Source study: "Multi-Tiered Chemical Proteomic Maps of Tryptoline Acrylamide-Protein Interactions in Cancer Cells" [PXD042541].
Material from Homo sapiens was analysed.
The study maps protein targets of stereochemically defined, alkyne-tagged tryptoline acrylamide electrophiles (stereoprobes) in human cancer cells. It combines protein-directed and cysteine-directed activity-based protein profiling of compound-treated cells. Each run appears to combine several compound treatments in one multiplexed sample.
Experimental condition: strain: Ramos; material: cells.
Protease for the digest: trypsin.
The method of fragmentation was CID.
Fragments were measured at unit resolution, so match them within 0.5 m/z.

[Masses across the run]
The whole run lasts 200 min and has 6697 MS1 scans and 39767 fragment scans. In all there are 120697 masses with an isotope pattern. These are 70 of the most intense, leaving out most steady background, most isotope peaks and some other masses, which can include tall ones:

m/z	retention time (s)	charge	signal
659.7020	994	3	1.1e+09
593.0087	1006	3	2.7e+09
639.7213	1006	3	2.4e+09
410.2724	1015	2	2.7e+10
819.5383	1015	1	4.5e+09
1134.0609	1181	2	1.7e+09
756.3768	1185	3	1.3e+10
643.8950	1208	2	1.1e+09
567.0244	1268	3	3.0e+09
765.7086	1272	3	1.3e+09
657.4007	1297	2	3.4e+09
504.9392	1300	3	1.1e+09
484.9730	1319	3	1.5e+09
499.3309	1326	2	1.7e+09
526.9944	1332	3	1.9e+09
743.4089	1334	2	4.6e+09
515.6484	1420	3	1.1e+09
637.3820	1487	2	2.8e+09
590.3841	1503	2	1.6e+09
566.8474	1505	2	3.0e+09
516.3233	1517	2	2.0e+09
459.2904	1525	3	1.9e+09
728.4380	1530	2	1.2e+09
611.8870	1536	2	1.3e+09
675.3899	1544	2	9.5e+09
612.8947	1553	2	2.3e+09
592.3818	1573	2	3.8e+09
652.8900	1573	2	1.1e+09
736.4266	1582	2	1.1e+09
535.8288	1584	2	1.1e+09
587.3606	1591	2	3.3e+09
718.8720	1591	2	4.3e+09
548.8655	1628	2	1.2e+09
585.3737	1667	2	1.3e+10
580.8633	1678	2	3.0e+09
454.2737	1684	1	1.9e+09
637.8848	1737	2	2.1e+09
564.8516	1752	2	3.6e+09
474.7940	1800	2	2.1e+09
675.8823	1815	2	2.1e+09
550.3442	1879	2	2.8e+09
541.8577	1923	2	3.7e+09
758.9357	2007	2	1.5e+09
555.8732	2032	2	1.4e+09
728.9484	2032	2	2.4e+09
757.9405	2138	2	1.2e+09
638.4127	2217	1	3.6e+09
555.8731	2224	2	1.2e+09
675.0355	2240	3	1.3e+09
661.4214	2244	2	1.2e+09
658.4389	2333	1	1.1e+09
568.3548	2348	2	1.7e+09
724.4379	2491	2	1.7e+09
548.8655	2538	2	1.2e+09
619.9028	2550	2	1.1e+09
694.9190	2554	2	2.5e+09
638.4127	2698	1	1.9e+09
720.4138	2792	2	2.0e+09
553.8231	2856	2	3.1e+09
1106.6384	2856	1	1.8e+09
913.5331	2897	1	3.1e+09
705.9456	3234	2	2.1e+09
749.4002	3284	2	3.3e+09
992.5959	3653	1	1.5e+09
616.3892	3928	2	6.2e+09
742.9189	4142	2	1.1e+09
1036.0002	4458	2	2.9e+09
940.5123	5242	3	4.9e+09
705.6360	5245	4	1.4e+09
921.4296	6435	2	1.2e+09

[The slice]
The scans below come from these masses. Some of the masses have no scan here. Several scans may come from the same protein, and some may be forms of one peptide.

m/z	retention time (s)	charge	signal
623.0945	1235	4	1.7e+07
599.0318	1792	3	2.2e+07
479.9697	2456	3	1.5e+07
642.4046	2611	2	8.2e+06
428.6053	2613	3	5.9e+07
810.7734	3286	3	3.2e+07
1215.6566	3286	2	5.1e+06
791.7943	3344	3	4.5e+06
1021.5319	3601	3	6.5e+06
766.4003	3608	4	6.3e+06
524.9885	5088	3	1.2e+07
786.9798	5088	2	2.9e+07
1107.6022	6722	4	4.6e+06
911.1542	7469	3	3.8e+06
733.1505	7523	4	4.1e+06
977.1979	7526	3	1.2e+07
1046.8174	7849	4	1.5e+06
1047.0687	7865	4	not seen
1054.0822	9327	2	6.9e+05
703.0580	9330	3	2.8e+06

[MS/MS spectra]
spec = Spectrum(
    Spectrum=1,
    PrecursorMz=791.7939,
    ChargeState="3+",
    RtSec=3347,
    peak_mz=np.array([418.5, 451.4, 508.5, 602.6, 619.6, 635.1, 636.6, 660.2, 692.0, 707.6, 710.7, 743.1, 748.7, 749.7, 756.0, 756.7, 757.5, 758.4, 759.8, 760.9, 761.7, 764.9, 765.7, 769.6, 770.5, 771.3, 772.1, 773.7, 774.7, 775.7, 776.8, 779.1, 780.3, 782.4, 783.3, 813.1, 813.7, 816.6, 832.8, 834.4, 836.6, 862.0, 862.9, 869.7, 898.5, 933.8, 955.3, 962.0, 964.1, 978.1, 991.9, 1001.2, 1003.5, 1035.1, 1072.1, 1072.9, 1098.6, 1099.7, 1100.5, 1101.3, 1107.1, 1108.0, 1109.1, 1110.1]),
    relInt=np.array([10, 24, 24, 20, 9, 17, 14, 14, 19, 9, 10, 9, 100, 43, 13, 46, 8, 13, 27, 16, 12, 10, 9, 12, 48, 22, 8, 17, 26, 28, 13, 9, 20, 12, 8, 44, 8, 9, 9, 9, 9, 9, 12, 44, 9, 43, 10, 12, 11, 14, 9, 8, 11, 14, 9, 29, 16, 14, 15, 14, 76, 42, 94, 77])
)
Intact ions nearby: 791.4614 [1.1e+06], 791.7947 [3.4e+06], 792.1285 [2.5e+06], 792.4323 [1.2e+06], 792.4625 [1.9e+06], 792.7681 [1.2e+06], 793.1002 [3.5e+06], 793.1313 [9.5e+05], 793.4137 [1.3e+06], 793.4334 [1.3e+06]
Peak labels:
756.7: b7^2+
869.7: b9^2+
813.1: b8^2+
933.8: b10^2+
508.5: y2
451.4: y1
692.0: b6^2+
635.1: b5^2+
636.6: y3
962.0: b11^2+
769.6: y8^2+
955.3: y11^2+
991.9: y6
836.6: b4
834.4: y9^2+
898.5: y10^2+
707.6: b3
Best hit: (tmtpro)-C(cam)LEEK(tmtpro)NEILQGK(tmtpro)
How sure: 99%
Also possible: none in contention
Source protein: Nuclear mitotic apparatus protein 1 (NUMA1, Q14980)

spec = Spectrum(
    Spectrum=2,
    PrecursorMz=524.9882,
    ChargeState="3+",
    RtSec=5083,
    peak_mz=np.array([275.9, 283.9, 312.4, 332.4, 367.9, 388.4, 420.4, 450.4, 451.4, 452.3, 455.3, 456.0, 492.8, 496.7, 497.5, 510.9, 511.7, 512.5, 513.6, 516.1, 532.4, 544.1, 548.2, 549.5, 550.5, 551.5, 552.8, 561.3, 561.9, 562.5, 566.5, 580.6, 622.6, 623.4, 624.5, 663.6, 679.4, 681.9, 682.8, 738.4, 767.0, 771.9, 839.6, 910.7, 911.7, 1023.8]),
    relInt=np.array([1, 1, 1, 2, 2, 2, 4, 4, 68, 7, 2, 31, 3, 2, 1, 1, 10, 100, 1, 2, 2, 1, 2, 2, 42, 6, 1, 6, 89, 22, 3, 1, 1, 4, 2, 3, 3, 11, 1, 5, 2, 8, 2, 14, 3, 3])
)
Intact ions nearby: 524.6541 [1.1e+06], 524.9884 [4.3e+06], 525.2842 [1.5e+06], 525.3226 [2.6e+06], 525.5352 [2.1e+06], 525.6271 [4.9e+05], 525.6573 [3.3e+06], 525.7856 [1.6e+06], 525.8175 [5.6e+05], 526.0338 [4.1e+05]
Peak labels:
512.5: b6^2+
561.9: b7^2+
451.4: y1
550.5: y2
456.0: b5^2+
910.7: b5
452.3: y1 isotope
551.5: y2 isotope
420.4: b4^2+
1023.8: b6
911.7: b5 isotope
663.6: y3
839.6: b4
332.4: y3^2+
Best hit: (tmtpro)-ELYEALVK(tmtpro)
How sure: 98%
Also possible: none in contention
Source protein: 2-hydroxyacylsphingosine 1-beta-galactosyltransferase (UGT8, Q16880)

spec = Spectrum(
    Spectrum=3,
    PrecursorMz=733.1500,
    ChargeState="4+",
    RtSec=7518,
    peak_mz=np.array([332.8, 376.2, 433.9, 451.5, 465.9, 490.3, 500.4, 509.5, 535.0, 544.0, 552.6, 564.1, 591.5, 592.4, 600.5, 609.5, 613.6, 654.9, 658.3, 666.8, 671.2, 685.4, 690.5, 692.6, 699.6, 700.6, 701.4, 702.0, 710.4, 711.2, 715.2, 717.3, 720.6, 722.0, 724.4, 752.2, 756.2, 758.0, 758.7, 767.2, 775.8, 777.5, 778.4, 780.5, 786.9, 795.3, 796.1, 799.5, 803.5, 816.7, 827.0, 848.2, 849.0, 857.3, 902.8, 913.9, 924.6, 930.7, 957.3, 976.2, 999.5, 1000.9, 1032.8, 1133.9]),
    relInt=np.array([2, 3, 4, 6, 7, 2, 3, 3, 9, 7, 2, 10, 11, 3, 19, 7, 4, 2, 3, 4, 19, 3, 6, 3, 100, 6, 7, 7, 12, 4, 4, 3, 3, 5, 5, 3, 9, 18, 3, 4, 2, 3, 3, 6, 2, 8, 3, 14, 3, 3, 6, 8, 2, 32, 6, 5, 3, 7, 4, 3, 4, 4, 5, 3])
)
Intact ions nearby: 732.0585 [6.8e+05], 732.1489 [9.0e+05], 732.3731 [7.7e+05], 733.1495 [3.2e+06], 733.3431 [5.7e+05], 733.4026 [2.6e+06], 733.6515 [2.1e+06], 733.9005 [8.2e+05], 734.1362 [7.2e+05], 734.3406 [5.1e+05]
Peak labels:
699.6: y10^2+
857.3: y13^2+
671.2: y9^2+
758.0: b12-18^2+
799.5: y12^2+
710.4: b11^2+
591.5: b3
564.1: y7^2+
756.2: y11^2+
930.7: b6
451.5: y1
592.4: b3 isotope
Best hit: (tmtpro)-SQAPLESSLDSLGDVFLDSGRK(tmtpro)
How sure: 99%
Also possible: none in contention
Source protein: Nuclear mitotic apparatus protein 1 (NUMA1, Q14980)

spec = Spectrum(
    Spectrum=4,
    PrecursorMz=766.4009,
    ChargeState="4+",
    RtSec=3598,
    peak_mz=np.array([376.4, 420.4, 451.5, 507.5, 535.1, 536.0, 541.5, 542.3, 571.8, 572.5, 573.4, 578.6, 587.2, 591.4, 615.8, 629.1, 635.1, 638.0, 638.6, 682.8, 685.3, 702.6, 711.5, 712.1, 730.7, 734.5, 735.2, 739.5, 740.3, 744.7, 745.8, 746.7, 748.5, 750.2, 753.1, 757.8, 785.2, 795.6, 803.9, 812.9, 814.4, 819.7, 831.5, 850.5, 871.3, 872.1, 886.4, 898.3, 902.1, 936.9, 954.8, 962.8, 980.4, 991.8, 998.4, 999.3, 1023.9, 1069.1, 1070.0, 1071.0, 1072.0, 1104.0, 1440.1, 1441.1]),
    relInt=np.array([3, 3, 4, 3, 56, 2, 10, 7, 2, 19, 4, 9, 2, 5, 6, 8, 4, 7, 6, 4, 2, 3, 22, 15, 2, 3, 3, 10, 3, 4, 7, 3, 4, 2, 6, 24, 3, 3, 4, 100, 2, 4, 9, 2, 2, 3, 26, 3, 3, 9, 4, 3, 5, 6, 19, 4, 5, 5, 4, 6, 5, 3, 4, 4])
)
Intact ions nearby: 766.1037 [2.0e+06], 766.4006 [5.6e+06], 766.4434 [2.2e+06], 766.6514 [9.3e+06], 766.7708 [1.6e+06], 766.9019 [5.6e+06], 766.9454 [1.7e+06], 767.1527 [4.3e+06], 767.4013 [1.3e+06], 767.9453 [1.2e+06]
Peak labels:
812.9: y12^2+
535.1: y7^2+
886.4: y13^2+
711.5: b11-18^2+
998.4: b16^2+
572.5: b3
936.9: y14^2+
831.5: y20^3+
578.6: y8^2+
573.4: b3 isotope
451.5: y1
376.4: b1
Best hit: (tmtpro)-APVPSTC(cam)SSTFPEELSPPSHQAK(tmtpro)
How sure: 99%
Also possible: none in contention
Source protein: Nuclear mitotic apparatus protein 1 (NUMA1, Q14980)

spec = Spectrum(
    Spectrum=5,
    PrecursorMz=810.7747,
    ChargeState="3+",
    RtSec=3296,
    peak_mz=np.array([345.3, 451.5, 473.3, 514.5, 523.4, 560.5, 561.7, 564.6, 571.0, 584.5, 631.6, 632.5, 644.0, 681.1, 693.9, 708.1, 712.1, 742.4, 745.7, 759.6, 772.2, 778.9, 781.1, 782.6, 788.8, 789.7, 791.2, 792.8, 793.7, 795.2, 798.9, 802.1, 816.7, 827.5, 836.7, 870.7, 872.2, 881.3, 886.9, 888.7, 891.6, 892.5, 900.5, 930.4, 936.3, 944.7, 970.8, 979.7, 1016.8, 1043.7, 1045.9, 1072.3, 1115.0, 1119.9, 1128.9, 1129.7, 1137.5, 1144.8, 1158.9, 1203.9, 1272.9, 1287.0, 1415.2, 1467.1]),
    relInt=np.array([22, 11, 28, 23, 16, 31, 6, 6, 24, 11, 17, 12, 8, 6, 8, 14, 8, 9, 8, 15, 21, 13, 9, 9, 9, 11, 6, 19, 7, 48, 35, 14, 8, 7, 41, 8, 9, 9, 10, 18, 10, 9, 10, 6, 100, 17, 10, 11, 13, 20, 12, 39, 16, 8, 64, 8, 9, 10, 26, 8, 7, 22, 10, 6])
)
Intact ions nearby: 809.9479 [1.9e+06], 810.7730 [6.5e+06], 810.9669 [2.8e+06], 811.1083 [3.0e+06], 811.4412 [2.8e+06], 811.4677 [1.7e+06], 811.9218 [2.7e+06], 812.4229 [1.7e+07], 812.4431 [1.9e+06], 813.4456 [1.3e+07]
Peak labels:
936.3: b14^2+
1128.9: b18^2+
836.7: b12^2+
1072.3: b17^2+
560.5: y5
473.3: y4
1158.9: b8
1287.0: b9
345.3: y3
772.2: b11^2+
1043.7: b16^2+
888.7: y8
631.6: y6
944.7: b6
759.6: y7
708.1: b10^2+
1016.8: y9
1045.9: b7
979.7: b15^2+
1144.8: y10
970.8: b15-18^2+
745.7: b4
1119.9: b18-18^2+
644.0: b9^2+
870.7: y8-18
816.7: b5
1272.9: y11
827.5: b12-18^2+
Best hit: (tmtpro)-QAQLAQTLQQQEQASQGLR
How sure: 99%
Also possible: none in contention
Source protein: Nuclear mitotic apparatus protein 1 (NUMA1, Q14980)

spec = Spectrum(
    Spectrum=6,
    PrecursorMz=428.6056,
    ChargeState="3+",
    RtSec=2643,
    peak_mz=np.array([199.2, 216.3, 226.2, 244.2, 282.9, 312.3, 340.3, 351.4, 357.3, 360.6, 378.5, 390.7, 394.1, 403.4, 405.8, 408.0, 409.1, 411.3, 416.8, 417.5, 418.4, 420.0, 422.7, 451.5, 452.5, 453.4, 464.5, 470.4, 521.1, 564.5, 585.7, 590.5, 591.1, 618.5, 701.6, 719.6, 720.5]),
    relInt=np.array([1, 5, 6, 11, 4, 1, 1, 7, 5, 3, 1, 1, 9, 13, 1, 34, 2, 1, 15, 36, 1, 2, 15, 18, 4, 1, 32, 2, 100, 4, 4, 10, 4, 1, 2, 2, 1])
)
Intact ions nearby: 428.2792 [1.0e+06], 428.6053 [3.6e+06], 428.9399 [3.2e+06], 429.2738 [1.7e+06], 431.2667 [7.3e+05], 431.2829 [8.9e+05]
Peak labels:
521.1: y6^2+
417.5: b7^2+
408.0: y4^2+
464.5: y5^2+
451.5: y1
422.7: prec-18^3+
244.2: b2
351.4: y3^2+
216.3: a2
357.3: b3
585.7: y7^2+
282.9: y2^2+
564.5: y2
470.4: b4
Best hit: NELLLHLK(tmtpro)
How sure: 99%
Also possible: none in contention
Source protein: Ras association domain-containing protein 2 (RASSF2, P50749)

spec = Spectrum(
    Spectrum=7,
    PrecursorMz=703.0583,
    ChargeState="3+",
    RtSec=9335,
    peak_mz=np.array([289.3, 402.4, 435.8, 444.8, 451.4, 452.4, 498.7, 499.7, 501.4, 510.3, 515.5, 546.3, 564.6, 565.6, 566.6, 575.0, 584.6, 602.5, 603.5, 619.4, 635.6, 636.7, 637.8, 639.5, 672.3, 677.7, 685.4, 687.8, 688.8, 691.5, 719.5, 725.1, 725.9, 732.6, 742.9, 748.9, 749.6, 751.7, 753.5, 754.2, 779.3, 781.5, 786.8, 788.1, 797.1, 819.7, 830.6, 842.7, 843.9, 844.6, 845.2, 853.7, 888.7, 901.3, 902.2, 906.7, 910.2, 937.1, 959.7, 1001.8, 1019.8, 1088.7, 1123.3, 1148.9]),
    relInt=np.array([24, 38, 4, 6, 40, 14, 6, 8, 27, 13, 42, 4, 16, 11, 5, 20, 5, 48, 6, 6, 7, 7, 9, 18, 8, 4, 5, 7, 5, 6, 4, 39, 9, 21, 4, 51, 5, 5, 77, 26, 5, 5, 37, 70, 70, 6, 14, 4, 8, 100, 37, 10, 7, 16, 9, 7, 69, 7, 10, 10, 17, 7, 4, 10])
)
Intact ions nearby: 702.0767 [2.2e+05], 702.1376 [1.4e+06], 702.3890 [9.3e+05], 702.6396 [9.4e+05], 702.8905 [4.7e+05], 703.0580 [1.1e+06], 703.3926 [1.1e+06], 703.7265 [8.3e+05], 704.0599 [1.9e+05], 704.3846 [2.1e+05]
Peak labels:
753.5: b11^2+
788.1: b12-18^2+
797.1: b12^2+
910.2: b14^2+
602.5: y5
515.5: y4
402.4: y3
845.2: y15^2+
289.3: y2
732.6: b4
575.0: b8^2+
639.5: b9^2+
1019.8: b7
901.3: b14-18^2+
830.6: y7
1148.9: b8
959.7: y8
1001.8: b7-18
853.7: b13^2+
906.7: b6
1088.7: y9
888.7: b6-18
603.5: y5 isotope
619.4: b3
819.7: b5
Best hit: (tmtpro)-NSLISSLEEEVSILNR
How sure: 99%
Also possible: none in contention
Source protein: Nuclear mitotic apparatus protein 1 (NUMA1, Q14980)

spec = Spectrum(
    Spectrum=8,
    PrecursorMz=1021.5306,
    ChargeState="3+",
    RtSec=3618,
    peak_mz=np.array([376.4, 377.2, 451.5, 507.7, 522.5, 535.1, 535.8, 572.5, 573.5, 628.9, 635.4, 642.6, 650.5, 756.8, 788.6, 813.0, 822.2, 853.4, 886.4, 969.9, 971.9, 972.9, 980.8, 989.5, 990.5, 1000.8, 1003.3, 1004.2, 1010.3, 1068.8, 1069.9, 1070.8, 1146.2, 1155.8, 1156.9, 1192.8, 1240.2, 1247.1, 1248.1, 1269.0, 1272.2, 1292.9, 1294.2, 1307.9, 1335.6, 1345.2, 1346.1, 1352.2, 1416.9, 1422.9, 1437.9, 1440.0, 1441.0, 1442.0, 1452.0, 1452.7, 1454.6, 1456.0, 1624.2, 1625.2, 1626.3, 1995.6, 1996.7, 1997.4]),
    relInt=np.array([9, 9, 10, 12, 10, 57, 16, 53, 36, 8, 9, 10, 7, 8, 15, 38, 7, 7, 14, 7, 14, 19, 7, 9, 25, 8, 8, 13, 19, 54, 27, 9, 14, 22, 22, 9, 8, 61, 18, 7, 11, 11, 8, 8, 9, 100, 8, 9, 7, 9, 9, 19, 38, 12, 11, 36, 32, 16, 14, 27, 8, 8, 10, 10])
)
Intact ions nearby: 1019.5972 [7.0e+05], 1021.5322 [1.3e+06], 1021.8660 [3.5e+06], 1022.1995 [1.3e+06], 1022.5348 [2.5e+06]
The same neutral mass as scan 4, at another charge and at about the same time. Recurring here: scan 4's b1, b3, y1, y7^2+ and y13^2+.
Peak labels:
535.1: y7^2+
1068.8: y7
572.5: b3
1069.9: y7 isotope
1155.8: y8
1440.0: b11
1624.2: y12
886.4: y13^2+
971.9: y6
1292.9: b10
522.5: y2
451.5: y1
1335.6: y22-18^2+
376.4: b1
756.8: b5
650.5: y3
1269.0: y9
Best hit: (tmtpro)-APVPSTC(cam)SSTFPEELSPPSHQAK(tmtpro)
How sure: 99%
Also possible: none in contention
Source protein: Nuclear mitotic apparatus protein 1 (NUMA1, Q14980)

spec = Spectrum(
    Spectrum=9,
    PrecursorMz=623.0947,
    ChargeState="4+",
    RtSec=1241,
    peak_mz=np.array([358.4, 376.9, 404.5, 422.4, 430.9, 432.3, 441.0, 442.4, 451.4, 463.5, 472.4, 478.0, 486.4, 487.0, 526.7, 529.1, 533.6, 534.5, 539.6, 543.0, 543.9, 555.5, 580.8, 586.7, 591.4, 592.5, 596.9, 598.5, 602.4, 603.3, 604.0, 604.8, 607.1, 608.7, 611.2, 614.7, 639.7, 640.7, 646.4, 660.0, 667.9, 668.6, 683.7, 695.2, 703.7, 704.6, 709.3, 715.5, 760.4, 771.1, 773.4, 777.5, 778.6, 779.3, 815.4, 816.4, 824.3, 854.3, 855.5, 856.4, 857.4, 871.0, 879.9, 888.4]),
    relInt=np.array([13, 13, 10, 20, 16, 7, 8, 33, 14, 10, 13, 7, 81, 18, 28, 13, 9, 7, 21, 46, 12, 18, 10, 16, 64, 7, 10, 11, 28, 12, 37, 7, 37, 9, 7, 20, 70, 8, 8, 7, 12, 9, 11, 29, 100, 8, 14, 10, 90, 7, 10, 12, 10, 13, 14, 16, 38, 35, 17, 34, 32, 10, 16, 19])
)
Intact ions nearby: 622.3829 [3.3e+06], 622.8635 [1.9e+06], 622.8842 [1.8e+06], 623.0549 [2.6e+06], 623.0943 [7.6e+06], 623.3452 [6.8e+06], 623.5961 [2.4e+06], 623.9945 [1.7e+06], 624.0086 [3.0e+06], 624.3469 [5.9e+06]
Peak labels:
703.7: y10^2+
760.4: y11^2+
486.4: b5^2+
639.7: y9^2+
543.0: b6^2+
824.3: y12^2+
604.0: y8^2+
607.1: b7^2+
442.4: b1
422.4: b4^2+
888.4: y13^2+
555.5: b2
358.4: b3^2+
715.5: b3
771.1: b10^2+
Best hit: (tmtpro)-HLC(cam)QQLQAEQAAAEK(tmtpro)R
How sure: 99%
Also possible: none in contention
Source protein: Nuclear mitotic apparatus protein 1 (NUMA1, Q14980)

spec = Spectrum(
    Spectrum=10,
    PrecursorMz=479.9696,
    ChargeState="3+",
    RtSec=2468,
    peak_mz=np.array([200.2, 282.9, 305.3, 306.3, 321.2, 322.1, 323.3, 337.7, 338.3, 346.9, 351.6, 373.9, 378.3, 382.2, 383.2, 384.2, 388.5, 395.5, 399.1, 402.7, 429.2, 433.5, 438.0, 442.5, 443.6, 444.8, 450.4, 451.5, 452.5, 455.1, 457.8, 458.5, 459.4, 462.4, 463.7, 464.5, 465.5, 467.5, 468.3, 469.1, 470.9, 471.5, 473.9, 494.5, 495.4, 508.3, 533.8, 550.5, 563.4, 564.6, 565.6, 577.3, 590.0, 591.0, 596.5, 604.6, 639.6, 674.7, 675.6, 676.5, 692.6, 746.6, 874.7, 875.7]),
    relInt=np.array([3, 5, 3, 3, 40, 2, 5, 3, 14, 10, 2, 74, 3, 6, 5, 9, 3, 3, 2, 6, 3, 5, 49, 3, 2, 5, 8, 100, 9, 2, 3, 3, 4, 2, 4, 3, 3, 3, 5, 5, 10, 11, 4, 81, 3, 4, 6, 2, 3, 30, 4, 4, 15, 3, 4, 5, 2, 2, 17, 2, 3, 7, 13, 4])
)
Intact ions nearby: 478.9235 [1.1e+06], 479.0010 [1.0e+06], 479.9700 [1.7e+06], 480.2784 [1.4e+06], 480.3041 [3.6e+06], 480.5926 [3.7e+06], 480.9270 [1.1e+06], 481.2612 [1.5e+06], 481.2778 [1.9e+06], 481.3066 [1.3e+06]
Peak labels:
451.5: y1
494.5: b7^2+
373.9: b5^2+
438.0: b6^2+
564.6: y2
675.6: b4
338.3: b4^2+
874.7: b6
346.9: y3^2+
452.5: y1 isotope
746.6: b5
604.6: b3
875.7: b6 isotope
565.6: y2 isotope
692.6: y3
676.5: b4 isotope
Best hit: (tmtpro)-GLEAAQIK(tmtpro)
How sure: 95%
Also possible: none in contention
Source protein: Nuclear mitotic apparatus protein 1 (NUMA1, Q14980)

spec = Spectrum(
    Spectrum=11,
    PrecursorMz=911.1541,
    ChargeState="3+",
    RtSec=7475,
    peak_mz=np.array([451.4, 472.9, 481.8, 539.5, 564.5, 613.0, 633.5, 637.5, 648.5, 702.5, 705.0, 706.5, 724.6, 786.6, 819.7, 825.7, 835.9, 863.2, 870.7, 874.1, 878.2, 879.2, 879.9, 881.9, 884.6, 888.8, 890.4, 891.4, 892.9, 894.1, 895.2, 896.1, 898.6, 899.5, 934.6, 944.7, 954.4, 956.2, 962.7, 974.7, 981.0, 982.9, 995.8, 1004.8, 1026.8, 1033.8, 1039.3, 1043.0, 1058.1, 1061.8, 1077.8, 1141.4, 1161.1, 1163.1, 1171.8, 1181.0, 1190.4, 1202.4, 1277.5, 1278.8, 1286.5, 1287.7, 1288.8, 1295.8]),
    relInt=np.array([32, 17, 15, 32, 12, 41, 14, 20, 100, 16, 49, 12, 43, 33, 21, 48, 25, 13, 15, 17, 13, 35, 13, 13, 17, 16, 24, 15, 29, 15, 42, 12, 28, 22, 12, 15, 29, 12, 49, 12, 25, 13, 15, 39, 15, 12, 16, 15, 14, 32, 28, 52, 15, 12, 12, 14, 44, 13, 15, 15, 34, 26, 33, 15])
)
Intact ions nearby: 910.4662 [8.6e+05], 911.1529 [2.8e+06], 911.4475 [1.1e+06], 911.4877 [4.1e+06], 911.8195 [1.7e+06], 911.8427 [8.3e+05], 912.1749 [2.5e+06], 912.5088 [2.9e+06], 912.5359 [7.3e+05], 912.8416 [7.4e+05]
Peak labels:
648.5: b9^2+
1141.4: b18^2+
962.7: y6
705.0: b10^2+
825.7: y5
724.6: y4
1004.8: b15^2+
786.6: b11^2+
1061.8: y7
451.4: y1
892.9: y13^2+
954.4: b14^2+
819.7: b5
637.5: y3
1039.3: b16-18^2+
944.7: y6-18
995.8: b15-18^2+
1295.8: b9
706.5: y4-18
Best hit: (tmtpro)-IENSAEEFALYVVHTSGEK(tmtpro)
How sure: 99%
Also possible: none in contention
Source protein: Ras association domain-containing protein 2 (RASSF2, P50749)

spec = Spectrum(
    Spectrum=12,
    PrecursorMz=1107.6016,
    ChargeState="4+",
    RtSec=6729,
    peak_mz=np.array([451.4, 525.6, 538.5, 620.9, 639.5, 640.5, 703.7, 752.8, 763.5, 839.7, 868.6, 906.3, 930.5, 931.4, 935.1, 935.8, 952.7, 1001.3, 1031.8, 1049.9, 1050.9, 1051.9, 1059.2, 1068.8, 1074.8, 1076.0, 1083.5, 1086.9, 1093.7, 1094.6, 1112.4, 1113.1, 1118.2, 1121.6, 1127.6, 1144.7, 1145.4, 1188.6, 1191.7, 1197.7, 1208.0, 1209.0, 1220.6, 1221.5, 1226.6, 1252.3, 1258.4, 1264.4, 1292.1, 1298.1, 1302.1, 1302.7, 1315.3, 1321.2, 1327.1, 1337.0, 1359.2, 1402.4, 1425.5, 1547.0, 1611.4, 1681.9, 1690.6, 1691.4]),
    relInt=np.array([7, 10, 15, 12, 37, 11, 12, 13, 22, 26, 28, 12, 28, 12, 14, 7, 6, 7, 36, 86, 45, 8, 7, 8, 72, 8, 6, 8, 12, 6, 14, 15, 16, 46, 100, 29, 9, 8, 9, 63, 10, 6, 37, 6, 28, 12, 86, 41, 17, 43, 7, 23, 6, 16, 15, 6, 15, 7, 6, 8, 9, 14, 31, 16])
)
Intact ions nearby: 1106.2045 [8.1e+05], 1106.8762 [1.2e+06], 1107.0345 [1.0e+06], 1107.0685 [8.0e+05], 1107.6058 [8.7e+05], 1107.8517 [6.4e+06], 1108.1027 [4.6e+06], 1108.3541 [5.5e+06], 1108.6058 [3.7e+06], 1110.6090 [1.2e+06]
Peak labels:
1049.9: y7
1050.9: y7 isotope
639.5: y3
930.5: b11^2+
868.6: b18^3+
839.7: y5
538.5: y2
935.1: b20^3+
752.8: y4
703.7: b7^2+
906.3: b19^3+
640.5: y3 isotope
1208.0: y9
525.6: y7^2+
1086.9: b14^2+
935.8: y6-17
451.4: y1
1302.1: b18^2+
1209.0: y9 isotope
1337.0: y10
952.7: y6
Best hit: (tmtpro)-SREPQAK(tmtpro)PQLDLSIDSLDLSC(cam)EEGTPLSITSK(tmtpro)
How sure: 99%
Also possible: none in contention
Source protein: Nuclear mitotic apparatus protein 1 (NUMA1, Q14980)

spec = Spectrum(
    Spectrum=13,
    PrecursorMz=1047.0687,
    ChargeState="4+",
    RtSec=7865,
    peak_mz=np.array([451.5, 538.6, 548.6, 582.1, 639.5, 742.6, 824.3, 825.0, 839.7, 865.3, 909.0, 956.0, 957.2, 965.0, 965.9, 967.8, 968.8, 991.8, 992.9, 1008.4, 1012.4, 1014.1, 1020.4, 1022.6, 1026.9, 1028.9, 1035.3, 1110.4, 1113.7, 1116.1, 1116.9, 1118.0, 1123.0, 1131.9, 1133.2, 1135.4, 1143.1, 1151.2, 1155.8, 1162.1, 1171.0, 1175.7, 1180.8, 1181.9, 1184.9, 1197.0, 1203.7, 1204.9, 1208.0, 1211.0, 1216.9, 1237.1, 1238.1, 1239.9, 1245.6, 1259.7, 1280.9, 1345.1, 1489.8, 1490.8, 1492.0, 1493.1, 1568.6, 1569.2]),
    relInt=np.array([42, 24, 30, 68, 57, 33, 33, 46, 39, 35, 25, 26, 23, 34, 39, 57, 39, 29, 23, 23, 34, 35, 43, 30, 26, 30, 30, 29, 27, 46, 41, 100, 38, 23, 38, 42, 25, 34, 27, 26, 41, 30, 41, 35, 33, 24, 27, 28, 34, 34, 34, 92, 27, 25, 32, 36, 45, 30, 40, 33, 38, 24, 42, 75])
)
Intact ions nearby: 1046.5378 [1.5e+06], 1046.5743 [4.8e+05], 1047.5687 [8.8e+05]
Peak labels:
1237.1: b17^2+
582.1: b5^2+
639.5: y3
451.5: y1
1568.6: b23^2+
1489.8: b21^2+
839.7: y5
1123.0: b15^2+
1259.7: b6
865.3: b10^2+
1208.0: y9
1022.6: b13^2+
1113.7: b15-18^2+
909.0: b11^2+
538.6: y2
Best hit: (tmtpro)-EPQAK(tmtpro)PQLDLSIDSLDLSC(cam)EEGTPLSITSK(tmtpro) isolated at M+1
How sure: 60%
Also possible: (tmtpro)-EPQ(deam)AK(tmtpro)PQLDLSIDSLDLSC(cam)EEGTPLSITSK(tmtpro) (confidence 10%); (tmtpro)-EPQAK(tmtpro)PQ(deam)LDLSIDSLDLSC(cam)EEGTPLSITSK(tmtpro) (confidence 10%)
Source protein: Nuclear mitotic apparatus protein 1 (NUMA1, Q14980)

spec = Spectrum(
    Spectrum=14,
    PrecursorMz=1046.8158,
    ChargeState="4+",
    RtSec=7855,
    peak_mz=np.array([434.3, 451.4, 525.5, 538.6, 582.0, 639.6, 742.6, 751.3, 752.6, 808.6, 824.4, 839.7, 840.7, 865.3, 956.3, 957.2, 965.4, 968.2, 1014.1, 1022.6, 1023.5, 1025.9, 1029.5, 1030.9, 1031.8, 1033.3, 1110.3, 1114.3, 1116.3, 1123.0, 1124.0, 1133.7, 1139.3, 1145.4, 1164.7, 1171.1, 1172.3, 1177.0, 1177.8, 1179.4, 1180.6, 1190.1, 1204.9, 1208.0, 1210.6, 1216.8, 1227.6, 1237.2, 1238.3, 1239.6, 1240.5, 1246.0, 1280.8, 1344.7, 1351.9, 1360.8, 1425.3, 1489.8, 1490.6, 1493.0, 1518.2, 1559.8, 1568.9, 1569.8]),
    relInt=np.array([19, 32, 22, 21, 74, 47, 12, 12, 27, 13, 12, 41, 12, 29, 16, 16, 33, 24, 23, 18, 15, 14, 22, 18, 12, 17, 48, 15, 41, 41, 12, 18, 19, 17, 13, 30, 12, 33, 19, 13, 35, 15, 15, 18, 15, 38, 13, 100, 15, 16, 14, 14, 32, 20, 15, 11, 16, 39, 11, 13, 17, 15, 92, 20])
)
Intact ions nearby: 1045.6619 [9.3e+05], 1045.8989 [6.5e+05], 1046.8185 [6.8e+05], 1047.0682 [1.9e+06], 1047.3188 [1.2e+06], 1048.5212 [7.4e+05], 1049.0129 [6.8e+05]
Against scan 12, the neutral mass is about 243.14 Da lighter. Recurring here: scan 12's y1, y2, y3, y4, y5, y7^2+ and y9. Shifted by that mass, divided by the ion's charge: that scan's b7^2+ to 582.0 (b5^2+ here), b11^2+ to 808.6 (b9^2+ here), b14^2+ to 965.4 (b12^2+ here), b18^2+ to 1180.6 (b16^2+ here).
Peak labels:
1237.2: b17^2+
582.0: b5^2+
639.6: y3
839.7: y5
1123.0: b15^2+
1180.6: b16^2+
965.4: b12^2+
451.4: y1
865.3: b10^2+
752.6: y4
525.5: y7^2+
538.6: y2
434.3: b1
1208.0: y9
1518.2: b22^2+
808.6: b9^2+
751.3: b8^2+
840.7: y5 isotope
Best hit: (tmtpro)-EPQAK(tmtpro)PQLDLSIDSLDLSC(cam)EEGTPLSITSK(tmtpro)
How sure: 99%
Also possible: none in contention
Source protein: Nuclear mitotic apparatus protein 1 (NUMA1, Q14980)

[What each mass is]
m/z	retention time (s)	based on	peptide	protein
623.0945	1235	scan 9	(tmtpro)-HLC(cam)QQLQAEQAAAEK(tmtpro)R	NUMA1
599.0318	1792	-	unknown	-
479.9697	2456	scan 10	(tmtpro)-GLEAAQIK(tmtpro)	NUMA1
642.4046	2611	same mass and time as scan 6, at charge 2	NELLLHLK(tmtpro)	RASSF2
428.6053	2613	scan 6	NELLLHLK(tmtpro)	RASSF2
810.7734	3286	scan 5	(tmtpro)-QAQLAQTLQQQEQASQGLR	NUMA1
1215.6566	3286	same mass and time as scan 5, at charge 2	(tmtpro)-QAQLAQTLQQQEQASQGLR	NUMA1
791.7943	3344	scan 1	(tmtpro)-C(cam)LEEK(tmtpro)NEILQGK(tmtpro)	NUMA1
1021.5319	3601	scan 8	(tmtpro)-APVPSTC(cam)SSTFPEELSPPSHQAK(tmtpro)	NUMA1
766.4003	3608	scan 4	(tmtpro)-APVPSTC(cam)SSTFPEELSPPSHQAK(tmtpro)	NUMA1
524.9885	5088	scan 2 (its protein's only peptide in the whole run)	(tmtpro)-ELYEALVK(tmtpro)	UGT8 (rests on one peptide)
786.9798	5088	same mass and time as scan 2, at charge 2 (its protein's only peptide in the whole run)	(tmtpro)-ELYEALVK(tmtpro)	UGT8 (rests on one peptide)
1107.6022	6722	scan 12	(tmtpro)-SREPQAK(tmtpro)PQLDLSIDSLDLSC(cam)EEGTPLSITSK(tmtpro)	NUMA1
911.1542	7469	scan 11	(tmtpro)-IENSAEEFALYVVHTSGEK(tmtpro)	RASSF2
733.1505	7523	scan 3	(tmtpro)-SQAPLESSLDSLGDVFLDSGRK(tmtpro)	NUMA1
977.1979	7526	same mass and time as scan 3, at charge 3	(tmtpro)-SQAPLESSLDSLGDVFLDSGRK(tmtpro)	NUMA1
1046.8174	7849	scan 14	(tmtpro)-EPQAK(tmtpro)PQLDLSIDSLDLSC(cam)EEGTPLSITSK(tmtpro)	NUMA1
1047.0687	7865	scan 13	(tmtpro)-EPQAK(tmtpro)PQLDLSIDSLDLSC(cam)EEGTPLSITSK(tmtpro) isolated at M+1 (modification uncertain)	NUMA1
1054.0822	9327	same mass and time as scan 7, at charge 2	(tmtpro)-NSLISSLEEEVSILNR	NUMA1
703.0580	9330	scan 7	(tmtpro)-NSLISSLEEEVSILNR	NUMA1

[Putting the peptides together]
- Scans 1, 3, 4, 5, 7, 8, 9, 10, 12, 13 and 14: 9 peptides of Nuclear mitotic apparatus protein 1 (NUMA1, Q14980). These scans cover residues 154-176, 375-386, 532-550, 1071-1078, 1224-1239, 1365-1380, 1709-1740 and 1782-1803 of its 2115 residues.
- Scans 6 and 11: 2 peptides of Ras association domain-containing protein 2 (RASSF2, P50749). These scans cover residues 21-28 and 214-232 of its 326 residues.